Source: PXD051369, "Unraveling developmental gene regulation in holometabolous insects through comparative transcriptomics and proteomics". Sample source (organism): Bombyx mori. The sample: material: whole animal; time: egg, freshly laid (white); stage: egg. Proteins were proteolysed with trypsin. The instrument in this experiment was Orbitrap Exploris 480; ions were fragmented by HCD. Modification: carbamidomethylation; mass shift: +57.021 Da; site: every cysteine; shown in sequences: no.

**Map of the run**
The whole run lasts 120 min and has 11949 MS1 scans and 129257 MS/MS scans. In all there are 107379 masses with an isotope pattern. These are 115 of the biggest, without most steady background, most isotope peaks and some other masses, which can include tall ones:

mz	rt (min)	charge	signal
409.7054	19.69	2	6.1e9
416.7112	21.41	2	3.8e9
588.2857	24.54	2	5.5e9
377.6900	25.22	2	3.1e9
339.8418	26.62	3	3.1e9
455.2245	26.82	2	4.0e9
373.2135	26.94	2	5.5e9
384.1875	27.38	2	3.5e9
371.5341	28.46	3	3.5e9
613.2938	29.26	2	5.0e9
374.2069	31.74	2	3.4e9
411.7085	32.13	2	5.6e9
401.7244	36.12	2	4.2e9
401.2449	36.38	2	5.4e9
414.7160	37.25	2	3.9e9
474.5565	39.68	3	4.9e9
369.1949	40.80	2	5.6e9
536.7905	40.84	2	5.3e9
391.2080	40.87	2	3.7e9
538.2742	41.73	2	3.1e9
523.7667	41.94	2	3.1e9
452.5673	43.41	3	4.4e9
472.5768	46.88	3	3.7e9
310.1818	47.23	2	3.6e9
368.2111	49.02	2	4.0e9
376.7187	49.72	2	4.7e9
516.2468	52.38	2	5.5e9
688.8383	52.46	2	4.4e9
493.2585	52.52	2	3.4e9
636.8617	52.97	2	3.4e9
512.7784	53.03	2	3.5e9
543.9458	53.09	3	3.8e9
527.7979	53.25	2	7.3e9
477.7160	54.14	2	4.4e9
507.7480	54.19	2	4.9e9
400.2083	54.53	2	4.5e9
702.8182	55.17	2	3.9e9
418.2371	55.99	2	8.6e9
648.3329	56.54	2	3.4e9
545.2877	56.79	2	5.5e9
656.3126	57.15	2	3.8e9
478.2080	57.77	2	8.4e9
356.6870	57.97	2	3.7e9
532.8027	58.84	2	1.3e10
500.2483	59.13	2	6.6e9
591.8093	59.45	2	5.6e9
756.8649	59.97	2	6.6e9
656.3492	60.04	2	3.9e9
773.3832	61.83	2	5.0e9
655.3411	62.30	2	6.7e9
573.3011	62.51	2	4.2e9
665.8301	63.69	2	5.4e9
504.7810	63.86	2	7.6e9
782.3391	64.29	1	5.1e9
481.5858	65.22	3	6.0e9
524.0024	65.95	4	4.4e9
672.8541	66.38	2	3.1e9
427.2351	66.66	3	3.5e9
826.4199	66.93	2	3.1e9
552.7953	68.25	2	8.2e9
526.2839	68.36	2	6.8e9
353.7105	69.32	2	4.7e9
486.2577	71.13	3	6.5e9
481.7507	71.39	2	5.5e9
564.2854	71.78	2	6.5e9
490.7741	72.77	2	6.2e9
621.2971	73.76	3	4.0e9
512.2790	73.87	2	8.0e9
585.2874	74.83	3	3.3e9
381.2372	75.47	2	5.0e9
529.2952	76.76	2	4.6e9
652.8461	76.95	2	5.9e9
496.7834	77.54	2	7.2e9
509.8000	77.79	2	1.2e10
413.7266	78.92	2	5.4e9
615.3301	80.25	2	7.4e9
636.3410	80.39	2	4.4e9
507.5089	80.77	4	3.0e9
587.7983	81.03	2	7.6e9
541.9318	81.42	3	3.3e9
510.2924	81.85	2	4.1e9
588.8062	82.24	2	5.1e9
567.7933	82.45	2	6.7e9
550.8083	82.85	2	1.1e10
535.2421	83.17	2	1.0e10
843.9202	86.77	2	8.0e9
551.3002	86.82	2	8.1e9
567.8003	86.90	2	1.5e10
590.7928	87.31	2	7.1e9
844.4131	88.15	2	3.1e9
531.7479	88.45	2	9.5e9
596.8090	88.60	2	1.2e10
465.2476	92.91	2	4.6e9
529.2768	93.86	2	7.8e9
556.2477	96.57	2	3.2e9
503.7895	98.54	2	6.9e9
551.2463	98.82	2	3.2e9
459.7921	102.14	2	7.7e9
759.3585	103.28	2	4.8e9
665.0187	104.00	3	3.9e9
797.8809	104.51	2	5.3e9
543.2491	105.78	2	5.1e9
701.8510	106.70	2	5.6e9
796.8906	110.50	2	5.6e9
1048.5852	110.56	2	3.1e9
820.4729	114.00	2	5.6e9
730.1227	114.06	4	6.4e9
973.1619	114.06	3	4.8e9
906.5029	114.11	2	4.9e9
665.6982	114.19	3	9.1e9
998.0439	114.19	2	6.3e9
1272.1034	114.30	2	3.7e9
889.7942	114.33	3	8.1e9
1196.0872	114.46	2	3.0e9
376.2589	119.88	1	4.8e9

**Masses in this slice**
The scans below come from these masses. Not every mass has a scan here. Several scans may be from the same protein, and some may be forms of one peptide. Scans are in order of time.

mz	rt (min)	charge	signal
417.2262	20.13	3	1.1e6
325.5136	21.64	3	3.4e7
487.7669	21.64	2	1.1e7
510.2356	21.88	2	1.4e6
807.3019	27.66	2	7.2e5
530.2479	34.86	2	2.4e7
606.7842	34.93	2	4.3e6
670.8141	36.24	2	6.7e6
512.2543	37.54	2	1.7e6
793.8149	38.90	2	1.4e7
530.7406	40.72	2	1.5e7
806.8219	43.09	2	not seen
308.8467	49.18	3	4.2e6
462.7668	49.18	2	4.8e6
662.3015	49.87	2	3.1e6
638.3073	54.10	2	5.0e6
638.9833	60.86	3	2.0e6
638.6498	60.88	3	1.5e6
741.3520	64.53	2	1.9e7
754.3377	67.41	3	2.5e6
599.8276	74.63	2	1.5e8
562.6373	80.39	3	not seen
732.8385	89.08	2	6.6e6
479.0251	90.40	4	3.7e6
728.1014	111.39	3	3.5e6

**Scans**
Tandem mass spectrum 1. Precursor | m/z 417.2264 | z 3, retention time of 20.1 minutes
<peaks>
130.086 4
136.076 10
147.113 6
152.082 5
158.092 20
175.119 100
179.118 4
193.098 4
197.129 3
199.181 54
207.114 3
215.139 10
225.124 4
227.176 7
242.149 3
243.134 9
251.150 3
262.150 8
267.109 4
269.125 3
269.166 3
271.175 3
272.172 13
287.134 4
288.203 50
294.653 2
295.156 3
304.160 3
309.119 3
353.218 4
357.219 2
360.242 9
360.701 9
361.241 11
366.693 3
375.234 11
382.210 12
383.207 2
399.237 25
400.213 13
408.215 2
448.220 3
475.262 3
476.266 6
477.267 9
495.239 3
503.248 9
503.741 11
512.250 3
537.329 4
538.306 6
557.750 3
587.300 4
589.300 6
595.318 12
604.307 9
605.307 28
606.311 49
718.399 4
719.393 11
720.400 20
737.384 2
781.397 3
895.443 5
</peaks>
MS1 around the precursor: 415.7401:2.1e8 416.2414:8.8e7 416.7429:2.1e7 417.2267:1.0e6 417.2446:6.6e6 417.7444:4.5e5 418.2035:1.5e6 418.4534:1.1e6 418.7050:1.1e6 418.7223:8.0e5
Likeliest peptide: LLQNDEHKPR [near certain, 99%]
Protein: TraB domain-containing protein (A0A8R2C946)
Assigned peaks:
175.119 y1
272.172 y2
537.329 y4
269.166 y4 2+
781.397 y6
895.443 y7
448.220 y7 2+
512.250 y8 2+
227.176 b2
158.092 y1-NH3
503.248 y8-H2O 2+
503.741 y8-NH3 2+
199.181 a2

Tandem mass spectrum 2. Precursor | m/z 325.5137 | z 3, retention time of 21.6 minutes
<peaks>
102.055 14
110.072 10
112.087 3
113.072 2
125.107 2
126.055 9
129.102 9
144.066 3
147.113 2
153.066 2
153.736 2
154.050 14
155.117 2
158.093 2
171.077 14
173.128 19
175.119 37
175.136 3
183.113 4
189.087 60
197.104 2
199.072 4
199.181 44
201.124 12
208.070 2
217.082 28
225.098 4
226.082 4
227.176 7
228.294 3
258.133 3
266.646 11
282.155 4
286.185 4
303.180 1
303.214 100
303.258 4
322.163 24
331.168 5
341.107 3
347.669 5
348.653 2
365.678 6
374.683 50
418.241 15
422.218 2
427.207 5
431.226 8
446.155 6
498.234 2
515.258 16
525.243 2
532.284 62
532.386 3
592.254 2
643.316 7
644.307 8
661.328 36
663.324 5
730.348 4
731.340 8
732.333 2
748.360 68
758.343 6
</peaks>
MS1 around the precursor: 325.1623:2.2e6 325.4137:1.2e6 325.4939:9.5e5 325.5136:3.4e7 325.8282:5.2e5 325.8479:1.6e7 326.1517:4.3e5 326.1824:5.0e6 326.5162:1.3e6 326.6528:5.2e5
Likeliest peptide: LLSENDKR [near certain, 99%]
Protein: EGF-like domain-containing protein (A0A8R2QS72)
Assigned peaks:
175.119 y1
303.214 y2
418.241 y3
532.284 y4
266.646 y4 2+
661.328 y5
331.168 y5 2+
748.360 y6
374.683 y6 2+
431.226 y7 2+
227.176 b2
158.093 y1-NH3
286.185 y2-NH3
515.258 y4-NH3
258.133 y4-NH3 2+
643.316 y5-H2O
644.307 y5-NH3
322.163 y5-H2O 2+
730.348 y6-H2O
365.678 y6-H2O 2+
422.218 y7-H2O 2+
199.181 a2
173.128 int LS-CO
183.113 int LS-H2O
189.087 int SE-CO
199.072 int SE-H2O
201.124 int LS
217.082 int SE
446.155 int SEND
102.055 E immonium
112.087 R-NH3 immonium

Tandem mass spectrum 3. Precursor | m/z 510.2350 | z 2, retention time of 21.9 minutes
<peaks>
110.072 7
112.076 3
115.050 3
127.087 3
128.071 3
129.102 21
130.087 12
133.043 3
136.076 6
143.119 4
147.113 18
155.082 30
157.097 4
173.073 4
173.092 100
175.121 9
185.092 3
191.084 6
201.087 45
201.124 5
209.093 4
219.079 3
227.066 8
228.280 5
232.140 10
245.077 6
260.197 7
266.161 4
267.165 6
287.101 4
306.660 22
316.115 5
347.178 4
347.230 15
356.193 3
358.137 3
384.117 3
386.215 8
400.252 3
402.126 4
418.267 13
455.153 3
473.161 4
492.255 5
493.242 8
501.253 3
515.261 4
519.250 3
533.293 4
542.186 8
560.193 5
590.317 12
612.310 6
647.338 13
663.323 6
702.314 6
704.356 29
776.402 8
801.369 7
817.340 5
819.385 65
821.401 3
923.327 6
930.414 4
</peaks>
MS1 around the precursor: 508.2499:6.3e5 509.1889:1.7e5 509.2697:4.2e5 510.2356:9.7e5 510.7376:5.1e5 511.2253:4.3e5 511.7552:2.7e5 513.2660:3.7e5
Likeliest peptide: AEDGGGDASIK [near certain, 99%]
Protein: TraB domain-containing protein (A0A8R2C946)
Assigned peaks:
147.113 y1
260.197 y2
347.230 y3
418.267 y4
533.293 y5
590.317 y6
647.338 y7
704.356 y8
819.385 y9
201.087 b2
316.115 b3
129.102 y1-H2O
130.087 y1-NH3
400.252 y4-H2O
801.369 y9-H2O
930.414 y10-H2O
173.092 a2
115.050 int GG
201.124 int SI
227.066 int ED-H2O
245.077 int ED
287.101 int DGGG

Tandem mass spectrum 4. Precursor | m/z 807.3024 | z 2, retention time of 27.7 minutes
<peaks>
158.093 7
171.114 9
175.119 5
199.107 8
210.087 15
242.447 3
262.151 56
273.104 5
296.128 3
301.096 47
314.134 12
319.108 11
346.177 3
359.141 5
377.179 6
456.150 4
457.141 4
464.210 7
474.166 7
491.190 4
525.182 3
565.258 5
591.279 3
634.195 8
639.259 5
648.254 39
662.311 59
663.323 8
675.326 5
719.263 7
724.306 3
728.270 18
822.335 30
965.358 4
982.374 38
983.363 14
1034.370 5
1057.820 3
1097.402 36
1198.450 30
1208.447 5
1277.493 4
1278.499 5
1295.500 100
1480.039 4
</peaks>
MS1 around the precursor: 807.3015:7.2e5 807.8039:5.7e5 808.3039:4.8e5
Likeliest peptide: ASCPTDCCPTSDSR [near certain, 99%]
Protein: EGF-like domain-containing protein (A0A8R2QS72)
Assigned peaks:
175.119 y1
262.151 y2
377.179 y3
464.210 y4
565.258 y5
662.311 y6
822.335 y7
982.374 y8
1097.402 y9
1198.450 y10
1295.500 y11
648.254 y11 2+
728.270 y12 2+
319.108 b3
158.093 y1-NH3
1277.493 y11-H2O
719.263 y12-H2O 2+
301.096 b3-H2O
171.114 int PT-CO
199.107 int PT
314.134 int PTD
359.141 int CPT
474.166 int CPTD
634.195 int PTDCC
1278.499 y11-H2O M+1

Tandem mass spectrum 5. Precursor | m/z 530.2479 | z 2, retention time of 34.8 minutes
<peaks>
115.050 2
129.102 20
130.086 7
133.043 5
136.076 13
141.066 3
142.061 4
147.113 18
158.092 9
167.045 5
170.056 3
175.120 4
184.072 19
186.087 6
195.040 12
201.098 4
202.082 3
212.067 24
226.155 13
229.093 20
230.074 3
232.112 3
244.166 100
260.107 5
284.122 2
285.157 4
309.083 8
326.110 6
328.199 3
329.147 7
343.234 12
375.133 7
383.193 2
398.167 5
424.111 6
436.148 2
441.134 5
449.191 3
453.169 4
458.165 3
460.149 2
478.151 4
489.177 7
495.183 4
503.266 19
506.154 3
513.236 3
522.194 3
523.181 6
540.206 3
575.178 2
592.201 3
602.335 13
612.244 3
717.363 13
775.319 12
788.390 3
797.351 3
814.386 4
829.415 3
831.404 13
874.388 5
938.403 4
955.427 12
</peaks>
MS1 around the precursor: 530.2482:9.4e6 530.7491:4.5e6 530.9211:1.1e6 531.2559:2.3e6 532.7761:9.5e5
Likeliest peptide: NNNDVCVPK [near certain, 99%]
Protein: EGF-like domain-containing protein (A0A8R2QS72)
Assigned peaks:
147.113 y1
244.166 y2
343.234 y3
503.266 y4
602.335 y5
717.363 y6
831.404 y7
229.093 b2
458.165 b4
129.102 y1-H2O
130.086 y1-NH3
226.155 y2-H2O
212.067 b2-NH3
326.110 b3-NH3
441.134 b4-NH3
540.206 b5-NH3
201.098 a2
232.112 int VC-CO
260.107 int VC
329.147 int NDV
375.133 int DVC
489.177 int NDVC
133.043 C(cam) immonium
Looks chimeric with: NAVYYCNR [z=2] - y1 175.120, b2 186.087, b3 285.157, y3 449.191, y5 775.319, y6 874.388

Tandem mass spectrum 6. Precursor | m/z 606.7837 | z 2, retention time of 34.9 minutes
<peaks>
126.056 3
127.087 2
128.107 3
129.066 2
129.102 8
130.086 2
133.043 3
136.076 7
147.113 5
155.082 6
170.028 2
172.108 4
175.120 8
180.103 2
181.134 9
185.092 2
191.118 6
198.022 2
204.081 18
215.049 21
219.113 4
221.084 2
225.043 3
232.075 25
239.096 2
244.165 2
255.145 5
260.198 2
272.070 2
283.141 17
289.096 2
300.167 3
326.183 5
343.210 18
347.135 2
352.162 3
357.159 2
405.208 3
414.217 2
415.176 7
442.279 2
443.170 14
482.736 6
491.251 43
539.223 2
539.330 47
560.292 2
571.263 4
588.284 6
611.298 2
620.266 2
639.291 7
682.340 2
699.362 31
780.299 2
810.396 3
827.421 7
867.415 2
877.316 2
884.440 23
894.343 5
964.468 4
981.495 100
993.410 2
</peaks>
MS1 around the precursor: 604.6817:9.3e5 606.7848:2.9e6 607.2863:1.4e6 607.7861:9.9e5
Likeliest peptide: ACPGQCPVPAR [near certain, 99%]
Protein: EGF-like domain-containing protein (A0A8R2QS72)
Assigned peaks:
175.120 y1
343.210 y3
442.279 y4
539.330 y5
699.362 y6
827.421 y7
414.217 y7 2+
884.440 y8
981.495 y9
491.251 y9 2+
571.263 y10 2+
232.075 b2
326.183 y3-NH3
682.340 y6-NH3
810.396 y7-NH3
867.415 y8-NH3
964.468 y9-NH3
482.736 y9-NH3 2+
204.081 a2
127.087 int PG-CO
155.082 int PG
283.141 int PGQ
289.096 int QC
357.159 int CPV
443.170 int CPGQ
639.291 int PGQCPV
133.043 C(cam) immonium

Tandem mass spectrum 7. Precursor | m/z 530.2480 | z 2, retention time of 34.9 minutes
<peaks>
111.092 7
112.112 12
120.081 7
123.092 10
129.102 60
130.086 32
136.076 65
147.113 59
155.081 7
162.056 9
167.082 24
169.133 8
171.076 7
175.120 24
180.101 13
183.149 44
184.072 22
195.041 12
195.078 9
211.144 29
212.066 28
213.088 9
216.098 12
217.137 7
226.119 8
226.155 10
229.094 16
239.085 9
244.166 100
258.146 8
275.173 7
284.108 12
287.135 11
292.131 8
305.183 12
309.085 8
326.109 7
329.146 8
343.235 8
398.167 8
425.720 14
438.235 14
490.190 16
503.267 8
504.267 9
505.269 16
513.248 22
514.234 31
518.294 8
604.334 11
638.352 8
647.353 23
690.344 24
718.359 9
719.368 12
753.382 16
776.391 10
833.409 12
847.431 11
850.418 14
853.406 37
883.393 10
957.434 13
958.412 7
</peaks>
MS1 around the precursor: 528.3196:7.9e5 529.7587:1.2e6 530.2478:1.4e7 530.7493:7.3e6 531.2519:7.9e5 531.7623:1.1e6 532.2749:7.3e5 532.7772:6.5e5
Same precursor as scan 5 and at about the same time. Recurring here: scan 5's b2, y1, y2, y3 and y4.
Likeliest peptide: NNNDVCVPK [near certain, 99%]
Protein: EGF-like domain-containing protein (A0A8R2QS72)
Assigned peaks:
147.113 y1
244.166 y2
343.235 y3
503.267 y4
229.094 b2
129.102 y1-H2O
130.086 y1-NH3
226.155 y2-H2O
212.066 b2-NH3
326.109 b3-NH3
329.146 int NDV

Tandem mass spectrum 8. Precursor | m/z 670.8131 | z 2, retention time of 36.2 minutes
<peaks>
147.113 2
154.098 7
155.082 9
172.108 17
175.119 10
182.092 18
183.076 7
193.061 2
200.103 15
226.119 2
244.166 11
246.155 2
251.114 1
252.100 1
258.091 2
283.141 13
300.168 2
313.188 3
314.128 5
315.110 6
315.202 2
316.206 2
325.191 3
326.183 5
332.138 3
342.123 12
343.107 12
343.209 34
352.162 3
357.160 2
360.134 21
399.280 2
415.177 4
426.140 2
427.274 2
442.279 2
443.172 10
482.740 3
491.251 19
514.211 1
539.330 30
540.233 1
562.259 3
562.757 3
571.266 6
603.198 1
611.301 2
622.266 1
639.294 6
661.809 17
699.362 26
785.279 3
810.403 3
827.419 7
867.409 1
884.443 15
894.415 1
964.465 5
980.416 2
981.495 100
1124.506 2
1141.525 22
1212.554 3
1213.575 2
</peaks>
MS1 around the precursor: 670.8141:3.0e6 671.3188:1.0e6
Compared with scan 6, the neutral mass is about 128.06 Da heavier. The peaks in common include scan 6's y4, y5, y6, y7, y8, y9, y9 2+ and y10 2+. Moved by the same mass: that scan's b2 to 360.134 (b3 here).
Likeliest peptide: QACPGQCPVPAR [near certain, 99%]
Protein: EGF-like domain-containing protein (A0A8R2QS72)
Assigned peaks:
175.119 y1
246.155 y2
343.209 y3
442.279 y4
539.330 y5
699.362 y6
827.419 y7
884.443 y8
981.495 y9
491.251 y9 2+
1141.525 y10
571.266 y10 2+
1212.554 y11
200.103 b2
360.134 b3
514.211 b5
326.183 y3-NH3
867.409 y8-NH3
964.465 y9-NH3
482.740 y9-NH3 2+
1124.506 y10-NH3
562.757 y10-NH3 2+
182.092 b2-H2O
183.076 b2-NH3
342.123 b3-H2O
343.107 b3-NH3
785.279 b7-NH3
980.416 b9-H2O
172.108 a2
332.138 a3
661.809 precursor-H2O 2+
155.082 int PG
258.091 int CP
283.141 int PGQ
315.110 int CPG
357.160 int CPV
443.172 int CPGQ
639.294 int PGQCPV

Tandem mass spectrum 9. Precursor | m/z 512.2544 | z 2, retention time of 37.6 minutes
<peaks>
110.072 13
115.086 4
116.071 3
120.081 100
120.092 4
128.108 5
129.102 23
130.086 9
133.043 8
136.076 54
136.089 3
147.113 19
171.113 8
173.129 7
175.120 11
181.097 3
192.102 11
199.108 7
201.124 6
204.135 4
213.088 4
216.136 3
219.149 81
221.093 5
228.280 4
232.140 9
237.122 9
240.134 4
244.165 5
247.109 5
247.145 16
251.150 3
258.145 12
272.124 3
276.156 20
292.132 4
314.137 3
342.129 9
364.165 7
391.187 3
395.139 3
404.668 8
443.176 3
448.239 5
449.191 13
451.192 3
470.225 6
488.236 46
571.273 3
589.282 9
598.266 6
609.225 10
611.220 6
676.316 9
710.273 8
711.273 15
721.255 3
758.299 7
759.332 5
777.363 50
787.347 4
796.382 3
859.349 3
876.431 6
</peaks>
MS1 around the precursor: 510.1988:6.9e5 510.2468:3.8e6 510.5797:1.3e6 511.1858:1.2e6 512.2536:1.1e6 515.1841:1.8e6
Likeliest peptide: FVTSTPDEK [near certain, 99%]
Protein: TraB domain-containing protein (A0A8R2C946)
Assigned peaks:
147.113 y1
276.156 y2
391.187 y3
488.236 y4
589.282 y5
676.316 y6
777.363 y7
876.431 y8
247.145 b2
129.102 y1-H2O
130.086 y1-NH3
258.145 y2-H2O
470.225 y4-H2O
571.273 y5-H2O
219.149 a2
171.113 int TP-CO
173.129 int VT-CO
181.097 int TP-H2O
199.108 int TP
201.124 int VT
213.088 int PD
314.137 int TPD
342.129 int PDE
443.176 int TPDE
120.081 F immonium

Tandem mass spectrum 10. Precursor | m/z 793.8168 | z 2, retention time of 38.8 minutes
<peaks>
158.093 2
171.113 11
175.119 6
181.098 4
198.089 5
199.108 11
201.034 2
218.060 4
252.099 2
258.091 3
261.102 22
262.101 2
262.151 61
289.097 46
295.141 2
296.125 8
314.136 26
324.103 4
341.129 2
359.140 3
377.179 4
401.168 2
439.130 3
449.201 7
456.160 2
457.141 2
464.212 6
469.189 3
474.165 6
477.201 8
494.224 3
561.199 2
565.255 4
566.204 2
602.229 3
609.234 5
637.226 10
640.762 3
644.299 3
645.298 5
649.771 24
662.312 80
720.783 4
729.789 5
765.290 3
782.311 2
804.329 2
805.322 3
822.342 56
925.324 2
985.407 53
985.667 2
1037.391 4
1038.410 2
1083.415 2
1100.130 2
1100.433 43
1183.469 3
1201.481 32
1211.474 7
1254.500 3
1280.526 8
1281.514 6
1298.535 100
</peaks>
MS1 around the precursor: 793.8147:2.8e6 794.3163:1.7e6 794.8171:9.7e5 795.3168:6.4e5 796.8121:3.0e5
Likeliest peptide: AGCPTDYCPTSDSR [near certain, 99%]
Protein: EGF-like domain-containing protein (A0A8R2QS72)
Assigned peaks:
175.119 y1
262.151 y2
377.179 y3
464.212 y4
565.255 y5
662.312 y6
822.342 y7
985.407 y8
1100.433 y9
1201.481 y10
1298.535 y11
649.771 y11 2+
729.789 y12 2+
289.097 b3
602.229 b6
765.290 b7
925.324 b8
158.093 y1-NH3
644.299 y6-H2O
804.329 y7-H2O
805.322 y7-NH3
1083.415 y9-NH3
1183.469 y10-H2O
1280.526 y11-H2O
1281.514 y11-NH3
640.762 y11-H2O 2+
720.783 y12-H2O 2+
469.189 b5-H2O
261.102 a3
171.113 int PT-CO
181.098 int PT-H2O
199.108 int PT
218.060 int GC
258.091 int CP
296.125 int PTD-H2O
314.136 int PTD
324.103 int YC
341.129 int CPT-H2O
359.140 int CPT
401.168 int PTSD
439.130 int DYC
474.165 int CPTD
477.201 int PTDY
637.226 int PTDYC

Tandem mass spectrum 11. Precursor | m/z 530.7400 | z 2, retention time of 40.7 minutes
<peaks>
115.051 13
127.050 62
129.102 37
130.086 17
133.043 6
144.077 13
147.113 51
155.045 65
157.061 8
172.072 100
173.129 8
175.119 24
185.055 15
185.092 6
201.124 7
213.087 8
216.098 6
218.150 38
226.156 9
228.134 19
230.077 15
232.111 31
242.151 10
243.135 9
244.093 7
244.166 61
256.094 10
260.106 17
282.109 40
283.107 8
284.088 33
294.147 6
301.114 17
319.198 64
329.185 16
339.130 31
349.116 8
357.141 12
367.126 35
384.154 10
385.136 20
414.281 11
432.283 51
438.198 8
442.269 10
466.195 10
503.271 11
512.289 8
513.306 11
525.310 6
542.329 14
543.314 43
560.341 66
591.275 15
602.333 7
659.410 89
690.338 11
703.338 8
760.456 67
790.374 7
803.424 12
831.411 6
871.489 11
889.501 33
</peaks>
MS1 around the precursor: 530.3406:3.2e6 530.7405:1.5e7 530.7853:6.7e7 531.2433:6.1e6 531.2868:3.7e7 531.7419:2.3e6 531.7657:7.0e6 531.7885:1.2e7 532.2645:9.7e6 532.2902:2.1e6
Against scan 7, the neutral mass is about 0.98 Da heavier. Shared peaks include scan 7's y1 and y2. Moved by the same mass: that scan's b2 to 230.077.
Likeliest peptide: NN(+0.98)NDVCVPK [likely, 70%]; or N(+0.98)NNDVCVPK [long shot, 15%]
Protein: EGF-like domain-containing protein (A0A8R2QS72)
Assigned peaks, taking the likeliest candidate:
147.113 y1
244.166 y2
602.333 y5
831.411 y7
230.077 b2
129.102 y1-H2O
130.086 y1-NH3
226.156 y2-H2O
133.043 C(cam) immonium

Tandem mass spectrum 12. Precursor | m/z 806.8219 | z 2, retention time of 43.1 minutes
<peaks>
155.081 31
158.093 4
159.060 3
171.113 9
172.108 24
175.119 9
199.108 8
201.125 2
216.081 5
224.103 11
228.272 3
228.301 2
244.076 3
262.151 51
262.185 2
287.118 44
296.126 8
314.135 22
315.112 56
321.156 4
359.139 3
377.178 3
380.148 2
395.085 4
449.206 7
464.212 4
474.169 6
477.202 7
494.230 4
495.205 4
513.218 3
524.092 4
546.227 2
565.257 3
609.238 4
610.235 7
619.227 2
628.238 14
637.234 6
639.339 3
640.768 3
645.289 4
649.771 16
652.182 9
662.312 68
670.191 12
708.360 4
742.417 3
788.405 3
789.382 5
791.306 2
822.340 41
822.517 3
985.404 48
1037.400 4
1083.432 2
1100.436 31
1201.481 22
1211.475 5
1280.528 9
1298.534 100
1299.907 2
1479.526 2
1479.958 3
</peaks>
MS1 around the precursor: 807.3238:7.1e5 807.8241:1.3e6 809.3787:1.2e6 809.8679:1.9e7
Relative to scan 10, this peptide measures about 26.01 Da heavier. The peaks in common include scan 10's y5, y6, y7, y8, y9, y10, y11 and y11 2+. Moved by the same mass: scan 10's b3 to 315.112, b6 to 628.238, b7 to 791.306.
Likeliest peptide: (+26.02)-AGCPTDYCPTSDSR [very likely, 90%]
Protein: EGF-like domain-containing protein (A0A8R2QS72)
Assigned peaks:
175.119 y1
262.151 y2
377.178 y3
464.212 y4
565.257 y5
662.312 y6
822.340 y7
985.404 y8
1100.436 y9
1201.481 y10
1298.534 y11
649.771 y11 2+
155.081 b2
315.112 b3
513.218 b5
628.238 b6
791.306 b7
158.093 y1-NH3
645.289 y6-NH3
1280.528 y11-H2O
640.768 y11-H2O 2+
495.205 b5-H2O
610.235 b6-H2O
287.118 a3
171.113 int PT-CO
199.108 int PT
296.126 int PTD-H2O
314.135 int PTD
359.139 int CPT
380.148 int TDY
474.169 int CPTD
477.202 int PTDY
637.234 int PTDYC

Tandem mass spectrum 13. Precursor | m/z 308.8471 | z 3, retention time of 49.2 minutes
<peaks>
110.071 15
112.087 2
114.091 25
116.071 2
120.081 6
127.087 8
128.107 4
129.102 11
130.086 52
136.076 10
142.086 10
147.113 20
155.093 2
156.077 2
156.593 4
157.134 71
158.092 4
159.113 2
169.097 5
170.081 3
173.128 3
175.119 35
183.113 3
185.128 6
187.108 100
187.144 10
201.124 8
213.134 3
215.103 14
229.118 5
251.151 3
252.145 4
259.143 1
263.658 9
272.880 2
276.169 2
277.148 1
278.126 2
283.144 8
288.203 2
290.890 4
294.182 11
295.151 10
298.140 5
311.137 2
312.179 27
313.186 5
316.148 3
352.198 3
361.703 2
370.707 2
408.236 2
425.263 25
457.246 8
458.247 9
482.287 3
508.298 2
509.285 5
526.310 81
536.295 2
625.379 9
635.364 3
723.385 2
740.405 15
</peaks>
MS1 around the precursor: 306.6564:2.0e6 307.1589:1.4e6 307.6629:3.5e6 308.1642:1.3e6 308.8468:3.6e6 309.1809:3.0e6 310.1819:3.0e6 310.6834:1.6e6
Likeliest peptide: AIDVTLHR [near certain, 99%]
Protein: TraB domain-containing protein (A0A8R2C946)
Assigned peaks:
175.119 y1
312.179 y2
156.593 y2 2+
425.263 y3
213.134 y3 2+
526.310 y4
263.658 y4 2+
625.379 y5
740.405 y6
370.707 y6 2+
185.128 b2
158.092 y1-NH3
295.151 y2-NH3
408.236 y3-NH3
508.298 y4-H2O
509.285 y4-NH3
723.385 y6-NH3
361.703 y6-H2O 2+
157.134 a2
173.128 int VT-CO
183.113 int VT-H2O
187.108 int DV-CO
201.124 int VT
215.103 int DV
229.118 int ID
251.151 int LH
298.140 int DVT-H2O
316.148 int DVT
352.198 int TLH
110.071 H immonium
112.087 R-NH3 immonium

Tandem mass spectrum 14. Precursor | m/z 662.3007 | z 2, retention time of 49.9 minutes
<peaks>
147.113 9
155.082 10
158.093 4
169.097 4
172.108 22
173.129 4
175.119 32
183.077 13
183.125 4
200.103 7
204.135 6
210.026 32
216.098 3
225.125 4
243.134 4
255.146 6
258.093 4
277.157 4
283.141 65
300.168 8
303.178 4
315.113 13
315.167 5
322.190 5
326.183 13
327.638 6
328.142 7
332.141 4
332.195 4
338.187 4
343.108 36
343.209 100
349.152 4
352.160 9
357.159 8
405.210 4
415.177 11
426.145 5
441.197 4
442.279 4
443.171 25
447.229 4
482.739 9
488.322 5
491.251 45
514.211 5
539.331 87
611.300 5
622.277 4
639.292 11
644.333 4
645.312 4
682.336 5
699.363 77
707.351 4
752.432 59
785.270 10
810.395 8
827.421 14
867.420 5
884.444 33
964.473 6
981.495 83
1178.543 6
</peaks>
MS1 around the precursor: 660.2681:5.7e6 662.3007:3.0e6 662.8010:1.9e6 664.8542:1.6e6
Relative to scan 8, the neutral mass is about 17.02 Da lighter. Shared peaks include scan 8's y3, y4, y5, y6, y7, y8, y9 and y9 2+. Moved by the same mass: that scan's b2 to 183.077, b3 to 343.108.
Likeliest peptide: (-17.03)-QACPGQCPVPAR [near certain, 99%]
Protein: EGF-like domain-containing protein (A0A8R2QS72)
Assigned peaks:
175.119 y1
343.209 y3
442.279 y4
539.331 y5
699.363 y6
827.421 y7
884.444 y8
981.495 y9
491.251 y9 2+
183.077 b2
343.108 b3
785.270 b7
158.093 y1-NH3
326.183 y3-NH3
682.336 y6-NH3
810.395 y7-NH3
867.420 y8-NH3
964.473 y9-NH3
482.739 y9-NH3 2+
155.082 a2
315.113 a3
169.097 int PA
258.093 int CP
283.141 int PGQ
357.159 int CPV
443.171 int CPGQ
639.292 int PGQCPV

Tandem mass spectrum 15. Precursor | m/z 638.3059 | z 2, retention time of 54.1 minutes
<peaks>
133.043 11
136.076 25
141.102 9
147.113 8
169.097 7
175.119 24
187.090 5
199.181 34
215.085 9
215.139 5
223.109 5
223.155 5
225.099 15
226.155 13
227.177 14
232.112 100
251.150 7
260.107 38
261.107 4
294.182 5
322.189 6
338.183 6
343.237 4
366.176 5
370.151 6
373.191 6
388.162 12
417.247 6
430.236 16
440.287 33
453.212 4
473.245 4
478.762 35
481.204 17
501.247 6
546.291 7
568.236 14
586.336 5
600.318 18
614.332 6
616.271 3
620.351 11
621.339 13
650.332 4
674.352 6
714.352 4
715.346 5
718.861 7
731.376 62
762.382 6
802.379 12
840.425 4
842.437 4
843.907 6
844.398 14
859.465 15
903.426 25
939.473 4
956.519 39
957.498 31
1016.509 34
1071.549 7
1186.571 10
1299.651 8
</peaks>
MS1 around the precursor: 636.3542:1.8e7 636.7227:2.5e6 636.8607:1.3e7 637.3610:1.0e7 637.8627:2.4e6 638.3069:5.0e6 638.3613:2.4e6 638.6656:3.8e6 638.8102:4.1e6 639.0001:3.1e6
Likeliest peptide: CVLTSDCPPVK [near certain, 99%]
Protein: EGF-like domain-containing protein (A0A8R2QS72)
Assigned peaks:
147.113 y1
343.237 y3
440.287 y4
600.318 y5
715.346 y6
802.379 y7
903.426 y8
1016.509 y9
260.107 b2
373.191 b3
133.043 a1
232.112 a2
294.182 int PPV

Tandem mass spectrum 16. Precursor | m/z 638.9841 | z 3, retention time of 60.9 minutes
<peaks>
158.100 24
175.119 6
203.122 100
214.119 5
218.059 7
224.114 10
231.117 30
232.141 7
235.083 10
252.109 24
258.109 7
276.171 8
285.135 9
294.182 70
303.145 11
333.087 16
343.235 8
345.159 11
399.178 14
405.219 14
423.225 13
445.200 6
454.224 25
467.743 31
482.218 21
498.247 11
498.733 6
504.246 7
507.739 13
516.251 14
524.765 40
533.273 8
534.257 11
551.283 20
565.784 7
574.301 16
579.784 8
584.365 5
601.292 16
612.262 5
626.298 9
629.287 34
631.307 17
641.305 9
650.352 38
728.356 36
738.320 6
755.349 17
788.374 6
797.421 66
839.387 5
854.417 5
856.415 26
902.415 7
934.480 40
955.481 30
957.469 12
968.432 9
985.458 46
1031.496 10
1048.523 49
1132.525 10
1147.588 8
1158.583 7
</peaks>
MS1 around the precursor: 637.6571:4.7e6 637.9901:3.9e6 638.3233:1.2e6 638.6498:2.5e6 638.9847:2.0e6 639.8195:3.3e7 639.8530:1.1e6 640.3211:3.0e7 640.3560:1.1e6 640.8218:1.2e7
Likeliest peptide: CGDLNSALKPNCPAQLR picked at isotope +1 [long shot, 30%]
Protein: EGF-like domain-containing protein (A0A8R2QS72), if the peptide is right
Assigned peaks:
175.119 y1
955.481 y8
218.059 b2
333.087 b3
957.469 precursor 2+

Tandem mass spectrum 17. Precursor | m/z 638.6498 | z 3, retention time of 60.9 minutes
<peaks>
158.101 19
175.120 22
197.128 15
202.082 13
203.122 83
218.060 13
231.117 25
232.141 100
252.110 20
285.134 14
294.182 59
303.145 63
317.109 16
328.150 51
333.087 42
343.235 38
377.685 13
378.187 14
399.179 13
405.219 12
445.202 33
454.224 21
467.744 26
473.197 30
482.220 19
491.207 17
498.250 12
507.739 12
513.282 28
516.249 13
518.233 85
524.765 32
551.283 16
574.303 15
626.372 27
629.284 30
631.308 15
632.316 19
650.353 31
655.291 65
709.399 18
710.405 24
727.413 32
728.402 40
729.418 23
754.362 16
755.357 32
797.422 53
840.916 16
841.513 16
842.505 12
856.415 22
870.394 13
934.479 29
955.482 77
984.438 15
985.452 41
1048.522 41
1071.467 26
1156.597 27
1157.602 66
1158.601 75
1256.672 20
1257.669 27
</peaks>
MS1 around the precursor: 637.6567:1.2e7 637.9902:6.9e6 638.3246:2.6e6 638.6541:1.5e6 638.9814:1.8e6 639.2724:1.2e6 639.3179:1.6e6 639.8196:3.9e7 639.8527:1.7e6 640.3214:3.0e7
Likeliest peptide: CGDLNSALKPNCPAQLR [very likely, 90%]
Protein: EGF-like domain-containing protein (A0A8R2QS72)
Assigned peaks:
175.120 y1
955.482 y8
218.060 b2
333.087 b3
Looks chimeric with: RDGLALTLSNDVHGNDGR [z=3] - y2 232.141, b5 513.282, y5 518.233, y6 655.291, b7 727.413, y7 754.362, b11 1156.597

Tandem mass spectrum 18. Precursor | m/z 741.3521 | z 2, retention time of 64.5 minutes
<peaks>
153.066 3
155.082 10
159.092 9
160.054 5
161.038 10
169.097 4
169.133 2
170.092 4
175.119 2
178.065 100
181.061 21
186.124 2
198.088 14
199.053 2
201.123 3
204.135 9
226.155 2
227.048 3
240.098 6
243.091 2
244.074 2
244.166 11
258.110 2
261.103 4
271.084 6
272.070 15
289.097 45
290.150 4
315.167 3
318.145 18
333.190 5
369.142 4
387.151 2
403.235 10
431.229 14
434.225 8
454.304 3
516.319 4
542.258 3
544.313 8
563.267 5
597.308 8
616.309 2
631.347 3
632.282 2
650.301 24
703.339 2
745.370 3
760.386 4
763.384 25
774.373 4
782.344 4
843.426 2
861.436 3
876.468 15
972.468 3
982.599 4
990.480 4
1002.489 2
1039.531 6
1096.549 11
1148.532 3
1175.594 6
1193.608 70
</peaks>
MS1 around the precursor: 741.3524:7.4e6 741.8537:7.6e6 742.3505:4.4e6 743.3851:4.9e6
Likeliest peptide: CQPGYILSETEGK [near certain, 99%]
Protein: EGF-like domain-containing protein (A0A8R2QS72)
Assigned peaks:
204.135 y2
434.225 y4
563.267 y5
650.301 y6
763.384 y7
876.468 y8
1039.531 y9
1096.549 y10
1193.608 y11
597.308 y11 2+
289.097 b2
186.124 y2-H2O
315.167 y3-H2O
745.370 y7-H2O
1175.594 y11-H2O
271.084 b2-H2O
272.070 b2-NH3
261.103 a2
155.082 int PG
201.123 int LS
318.145 int PGY
431.229 int PGYI
544.313 int PGYIL
631.347 int PGYILS

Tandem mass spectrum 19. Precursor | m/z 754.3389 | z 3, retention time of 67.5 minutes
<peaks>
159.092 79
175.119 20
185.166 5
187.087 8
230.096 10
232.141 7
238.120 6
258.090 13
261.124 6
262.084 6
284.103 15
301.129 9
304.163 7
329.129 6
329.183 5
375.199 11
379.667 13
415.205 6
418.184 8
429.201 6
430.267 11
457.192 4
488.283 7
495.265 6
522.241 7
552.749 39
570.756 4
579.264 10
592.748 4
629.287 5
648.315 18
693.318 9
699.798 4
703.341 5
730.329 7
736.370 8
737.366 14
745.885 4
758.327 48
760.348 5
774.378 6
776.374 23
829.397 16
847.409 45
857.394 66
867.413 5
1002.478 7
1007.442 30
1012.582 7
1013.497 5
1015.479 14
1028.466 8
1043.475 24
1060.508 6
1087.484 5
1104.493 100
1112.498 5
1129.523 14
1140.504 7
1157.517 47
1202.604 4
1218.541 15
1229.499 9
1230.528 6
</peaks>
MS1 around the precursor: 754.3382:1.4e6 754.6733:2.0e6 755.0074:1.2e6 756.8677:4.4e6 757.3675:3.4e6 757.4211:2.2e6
Likeliest peptide: CTRPNEVWNPCAQCLAER [near certain, 99%]
Protein: EGF-like domain-containing protein (A0A8R2QS72)
Assigned peaks:
175.119 y1
304.163 y2
375.199 y3
488.283 y4
648.315 y5
776.374 y6
847.409 y7
1007.442 y8
1104.493 y9
552.749 y9 2+
1218.541 y10
262.084 b2
418.184 b3
629.287 b5
758.327 b6
379.667 b6 2+
857.394 b7
429.201 b7 2+
1043.475 b8
522.241 b8 2+
1157.517 b9
579.264 b9 2+
829.397 y7-H2O
415.205 y7-H2O 2+
730.329 a6
1015.479 a8
1129.523 a9
230.096 int PC-CO
258.090 int PC
301.129 int WN
329.129 int PCA
159.092 W immonium

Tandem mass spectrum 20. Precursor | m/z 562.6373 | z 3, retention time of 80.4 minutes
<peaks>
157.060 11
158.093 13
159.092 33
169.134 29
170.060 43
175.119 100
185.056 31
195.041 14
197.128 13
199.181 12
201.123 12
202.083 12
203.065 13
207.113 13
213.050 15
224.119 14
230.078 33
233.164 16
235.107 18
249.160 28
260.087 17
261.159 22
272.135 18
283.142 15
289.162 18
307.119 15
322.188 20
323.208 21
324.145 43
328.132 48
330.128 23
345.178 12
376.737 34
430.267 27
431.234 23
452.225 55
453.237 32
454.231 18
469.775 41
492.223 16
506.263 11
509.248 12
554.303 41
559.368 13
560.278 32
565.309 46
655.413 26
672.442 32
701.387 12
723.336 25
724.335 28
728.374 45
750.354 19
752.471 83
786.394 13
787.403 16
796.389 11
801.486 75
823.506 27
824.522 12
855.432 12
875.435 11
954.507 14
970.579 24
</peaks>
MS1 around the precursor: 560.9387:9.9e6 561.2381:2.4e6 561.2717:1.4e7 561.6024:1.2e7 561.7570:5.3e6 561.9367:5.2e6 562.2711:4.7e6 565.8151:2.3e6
Likeliest peptide: DNSDGIIFAPPKPSVK picked at isotope +1 [very likely, 90%]
Protein: TraB domain-containing protein (A0A8R2C946)
Assigned peaks:
430.267 y4
655.413 y6
752.471 y7
376.737 y7 2+
823.506 y8
970.579 y9
230.078 b2
213.050 b2-NH3
202.083 a2

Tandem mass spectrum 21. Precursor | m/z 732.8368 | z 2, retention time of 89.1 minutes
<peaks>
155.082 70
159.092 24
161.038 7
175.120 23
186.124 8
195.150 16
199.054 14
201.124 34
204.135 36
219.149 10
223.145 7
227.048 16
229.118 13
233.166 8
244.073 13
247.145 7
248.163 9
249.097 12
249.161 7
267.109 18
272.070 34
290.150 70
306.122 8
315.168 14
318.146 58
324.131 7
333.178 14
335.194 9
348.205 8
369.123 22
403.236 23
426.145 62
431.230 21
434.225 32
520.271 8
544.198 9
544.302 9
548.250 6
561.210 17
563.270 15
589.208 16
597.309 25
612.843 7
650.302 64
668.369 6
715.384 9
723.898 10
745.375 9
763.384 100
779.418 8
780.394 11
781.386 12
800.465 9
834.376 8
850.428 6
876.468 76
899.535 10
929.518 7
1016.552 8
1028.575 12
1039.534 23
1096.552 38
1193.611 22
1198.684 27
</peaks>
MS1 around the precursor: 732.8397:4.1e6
Relative to scan 18, this peptide measures about 17.03 Da lighter. The peaks in common include that scan's y5, y6, y7, y8, y9, y10, y11 and y11 2+. Moved by the same mass: scan 18's b2 to 272.070.
Likeliest peptide: CQ(-17.03)PGYILSETEGK [very likely, 90%]
Protein: EGF-like domain-containing protein (A0A8R2QS72)
Assigned peaks:
204.135 y2
333.178 y3
434.225 y4
563.270 y5
650.302 y6
763.384 y7
876.468 y8
1039.534 y9
520.271 y9 2+
1096.552 y10
1193.611 y11
597.309 y11 2+
272.070 b2
369.123 b3
426.145 b4
589.208 b5
186.124 y2-H2O
315.168 y3-H2O
745.375 y7-H2O
244.073 a2
561.210 a5
155.082 int PG
201.124 int LS
318.146 int PGY
431.230 int PGYI

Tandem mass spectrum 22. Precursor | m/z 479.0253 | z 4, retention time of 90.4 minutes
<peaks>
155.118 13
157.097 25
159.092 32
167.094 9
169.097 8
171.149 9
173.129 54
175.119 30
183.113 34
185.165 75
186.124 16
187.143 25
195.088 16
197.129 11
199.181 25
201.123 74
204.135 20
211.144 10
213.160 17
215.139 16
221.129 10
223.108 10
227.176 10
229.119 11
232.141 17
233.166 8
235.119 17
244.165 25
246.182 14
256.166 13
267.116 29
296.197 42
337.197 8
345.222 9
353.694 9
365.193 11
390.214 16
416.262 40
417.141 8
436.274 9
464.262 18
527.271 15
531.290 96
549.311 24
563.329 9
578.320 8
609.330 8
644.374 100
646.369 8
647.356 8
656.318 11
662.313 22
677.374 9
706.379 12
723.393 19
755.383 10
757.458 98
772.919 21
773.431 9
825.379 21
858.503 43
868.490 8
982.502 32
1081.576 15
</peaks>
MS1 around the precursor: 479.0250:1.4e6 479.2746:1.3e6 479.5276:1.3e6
Likeliest peptide: IVGVVGIGHVGGIVEHWGK [near certain, 99%]
Protein: TraB domain-containing protein (A0A8R2C946)
Assigned peaks:
204.135 y2
390.214 y3
527.271 y4
656.318 y5
755.383 y6
982.502 y9
1081.576 y10
723.393 y14 2+
772.919 y15 2+
213.160 b2
186.124 y2-H2O
185.165 a2
159.092 W immonium

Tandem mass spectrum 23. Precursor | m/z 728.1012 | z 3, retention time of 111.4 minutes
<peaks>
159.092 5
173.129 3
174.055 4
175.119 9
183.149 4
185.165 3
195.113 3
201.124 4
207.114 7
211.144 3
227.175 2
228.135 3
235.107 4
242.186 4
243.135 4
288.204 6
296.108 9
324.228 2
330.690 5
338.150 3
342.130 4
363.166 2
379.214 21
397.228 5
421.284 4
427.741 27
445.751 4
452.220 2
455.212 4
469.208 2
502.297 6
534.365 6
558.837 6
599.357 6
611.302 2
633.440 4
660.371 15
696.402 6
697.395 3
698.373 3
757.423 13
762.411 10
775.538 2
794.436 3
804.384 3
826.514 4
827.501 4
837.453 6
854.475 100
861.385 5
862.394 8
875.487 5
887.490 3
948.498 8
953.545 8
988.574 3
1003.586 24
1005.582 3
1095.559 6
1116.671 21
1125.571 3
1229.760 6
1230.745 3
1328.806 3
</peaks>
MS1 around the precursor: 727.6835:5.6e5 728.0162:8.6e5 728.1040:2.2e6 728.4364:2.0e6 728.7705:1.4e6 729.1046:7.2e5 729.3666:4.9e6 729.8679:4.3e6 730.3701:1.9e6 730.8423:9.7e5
Likeliest peptide: IKPEDIPPLLLVPPPSLSTR [near certain, 99%]
Protein: TraB domain-containing protein (A0A8R2C946)
Assigned peaks:
175.119 y1
660.371 y6
330.690 y6 2+
757.423 y7
379.214 y7 2+
854.475 y8
427.741 y8 2+
953.545 y9
242.186 b2
696.402 b6
397.228 b7 2+
445.751 b8 2+
1003.586 b9
502.297 b9 2+
1116.671 b10
558.837 b10 2+
1229.760 b11
837.453 y8-NH3
173.129 int SL-CO
183.149 int IP-CO
195.113 int PP
201.124 int SL
211.144 int IP
227.175 int LL
324.228 int PLL
342.130 int PED
421.284 int IPPL
455.212 int PEDI
534.365 int PPLLL
633.440 int PPLLLV

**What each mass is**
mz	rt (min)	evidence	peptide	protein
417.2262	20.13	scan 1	LLQNDEHKPR	TraB domain-containing protein (A0A8R2C946)
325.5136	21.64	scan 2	LLSENDKR	EGF-like domain-containing protein (A0A8R2QS72)
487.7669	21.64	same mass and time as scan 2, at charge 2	LLSENDKR	EGF-like domain-containing protein (A0A8R2QS72)
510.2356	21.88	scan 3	AEDGGGDASIK	TraB domain-containing protein (A0A8R2C946)
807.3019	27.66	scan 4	ASCPTDCCPTSDSR	EGF-like domain-containing protein (A0A8R2QS72)
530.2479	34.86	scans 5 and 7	NNNDVCVPK	EGF-like domain-containing protein (A0A8R2QS72)
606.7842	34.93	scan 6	ACPGQCPVPAR	EGF-like domain-containing protein (A0A8R2QS72)
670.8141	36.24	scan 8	QACPGQCPVPAR	EGF-like domain-containing protein (A0A8R2QS72)
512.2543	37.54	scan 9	FVTSTPDEK	TraB domain-containing protein (A0A8R2C946)
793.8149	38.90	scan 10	AGCPTDYCPTSDSR	EGF-like domain-containing protein (A0A8R2QS72)
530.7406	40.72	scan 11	NN(+0.98)NDVCVPK (site uncertain)	EGF-like domain-containing protein (A0A8R2QS72)
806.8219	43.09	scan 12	(+26.02)-AGCPTDYCPTSDSR	EGF-like domain-containing protein (A0A8R2QS72)
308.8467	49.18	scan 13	AIDVTLHR	TraB domain-containing protein (A0A8R2C946)
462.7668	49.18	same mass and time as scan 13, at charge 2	AIDVTLHR	TraB domain-containing protein (A0A8R2C946)
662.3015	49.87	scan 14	(-17.03)-QACPGQCPVPAR	EGF-like domain-containing protein (A0A8R2QS72)
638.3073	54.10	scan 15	CVLTSDCPPVK	EGF-like domain-containing protein (A0A8R2QS72)
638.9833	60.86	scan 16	CGDLNSALKPNCPAQLR picked at isotope +1 (only a guess)	EGF-like domain-containing protein (A0A8R2QS72), if the peptide is right
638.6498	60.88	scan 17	CGDLNSALKPNCPAQLR	EGF-like domain-containing protein (A0A8R2QS72)
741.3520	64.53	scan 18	CQPGYILSETEGK	EGF-like domain-containing protein (A0A8R2QS72)
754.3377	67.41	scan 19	CTRPNEVWNPCAQCLAER	EGF-like domain-containing protein (A0A8R2QS72)
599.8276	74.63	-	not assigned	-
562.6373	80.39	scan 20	DNSDGIIFAPPKPSVK picked at isotope +1	TraB domain-containing protein (A0A8R2C946)
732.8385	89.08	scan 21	CQ(-17.03)PGYILSETEGK	EGF-like domain-containing protein (A0A8R2QS72)
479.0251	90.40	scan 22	IVGVVGIGHVGGIVEHWGK	TraB domain-containing protein (A0A8R2C946)
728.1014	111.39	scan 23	IKPEDIPPLLLVPPPSLSTR	TraB domain-containing protein (A0A8R2C946)

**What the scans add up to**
- Scans 1, 3, 9, 13, 20, 22 and 23: 7 peptides of TraB domain-containing protein (A0A8R2C946). These scans cover residues 7-32, 45-55, 70-78, 240-247 and 329-367 of its 395 residues.
- Scans 2, 4, 5, 6, 7, 8, 10, 11, 12, 14, 15, 17, 18, 19 and 21: 10 peptides of EGF-like domain-containing protein (A0A8R2QS72). These scans cover residues 36-49, 80-125, 141-161, 189-201, 223-236 and 259-266 of its 2411 residues. Scan 16 may belong here too.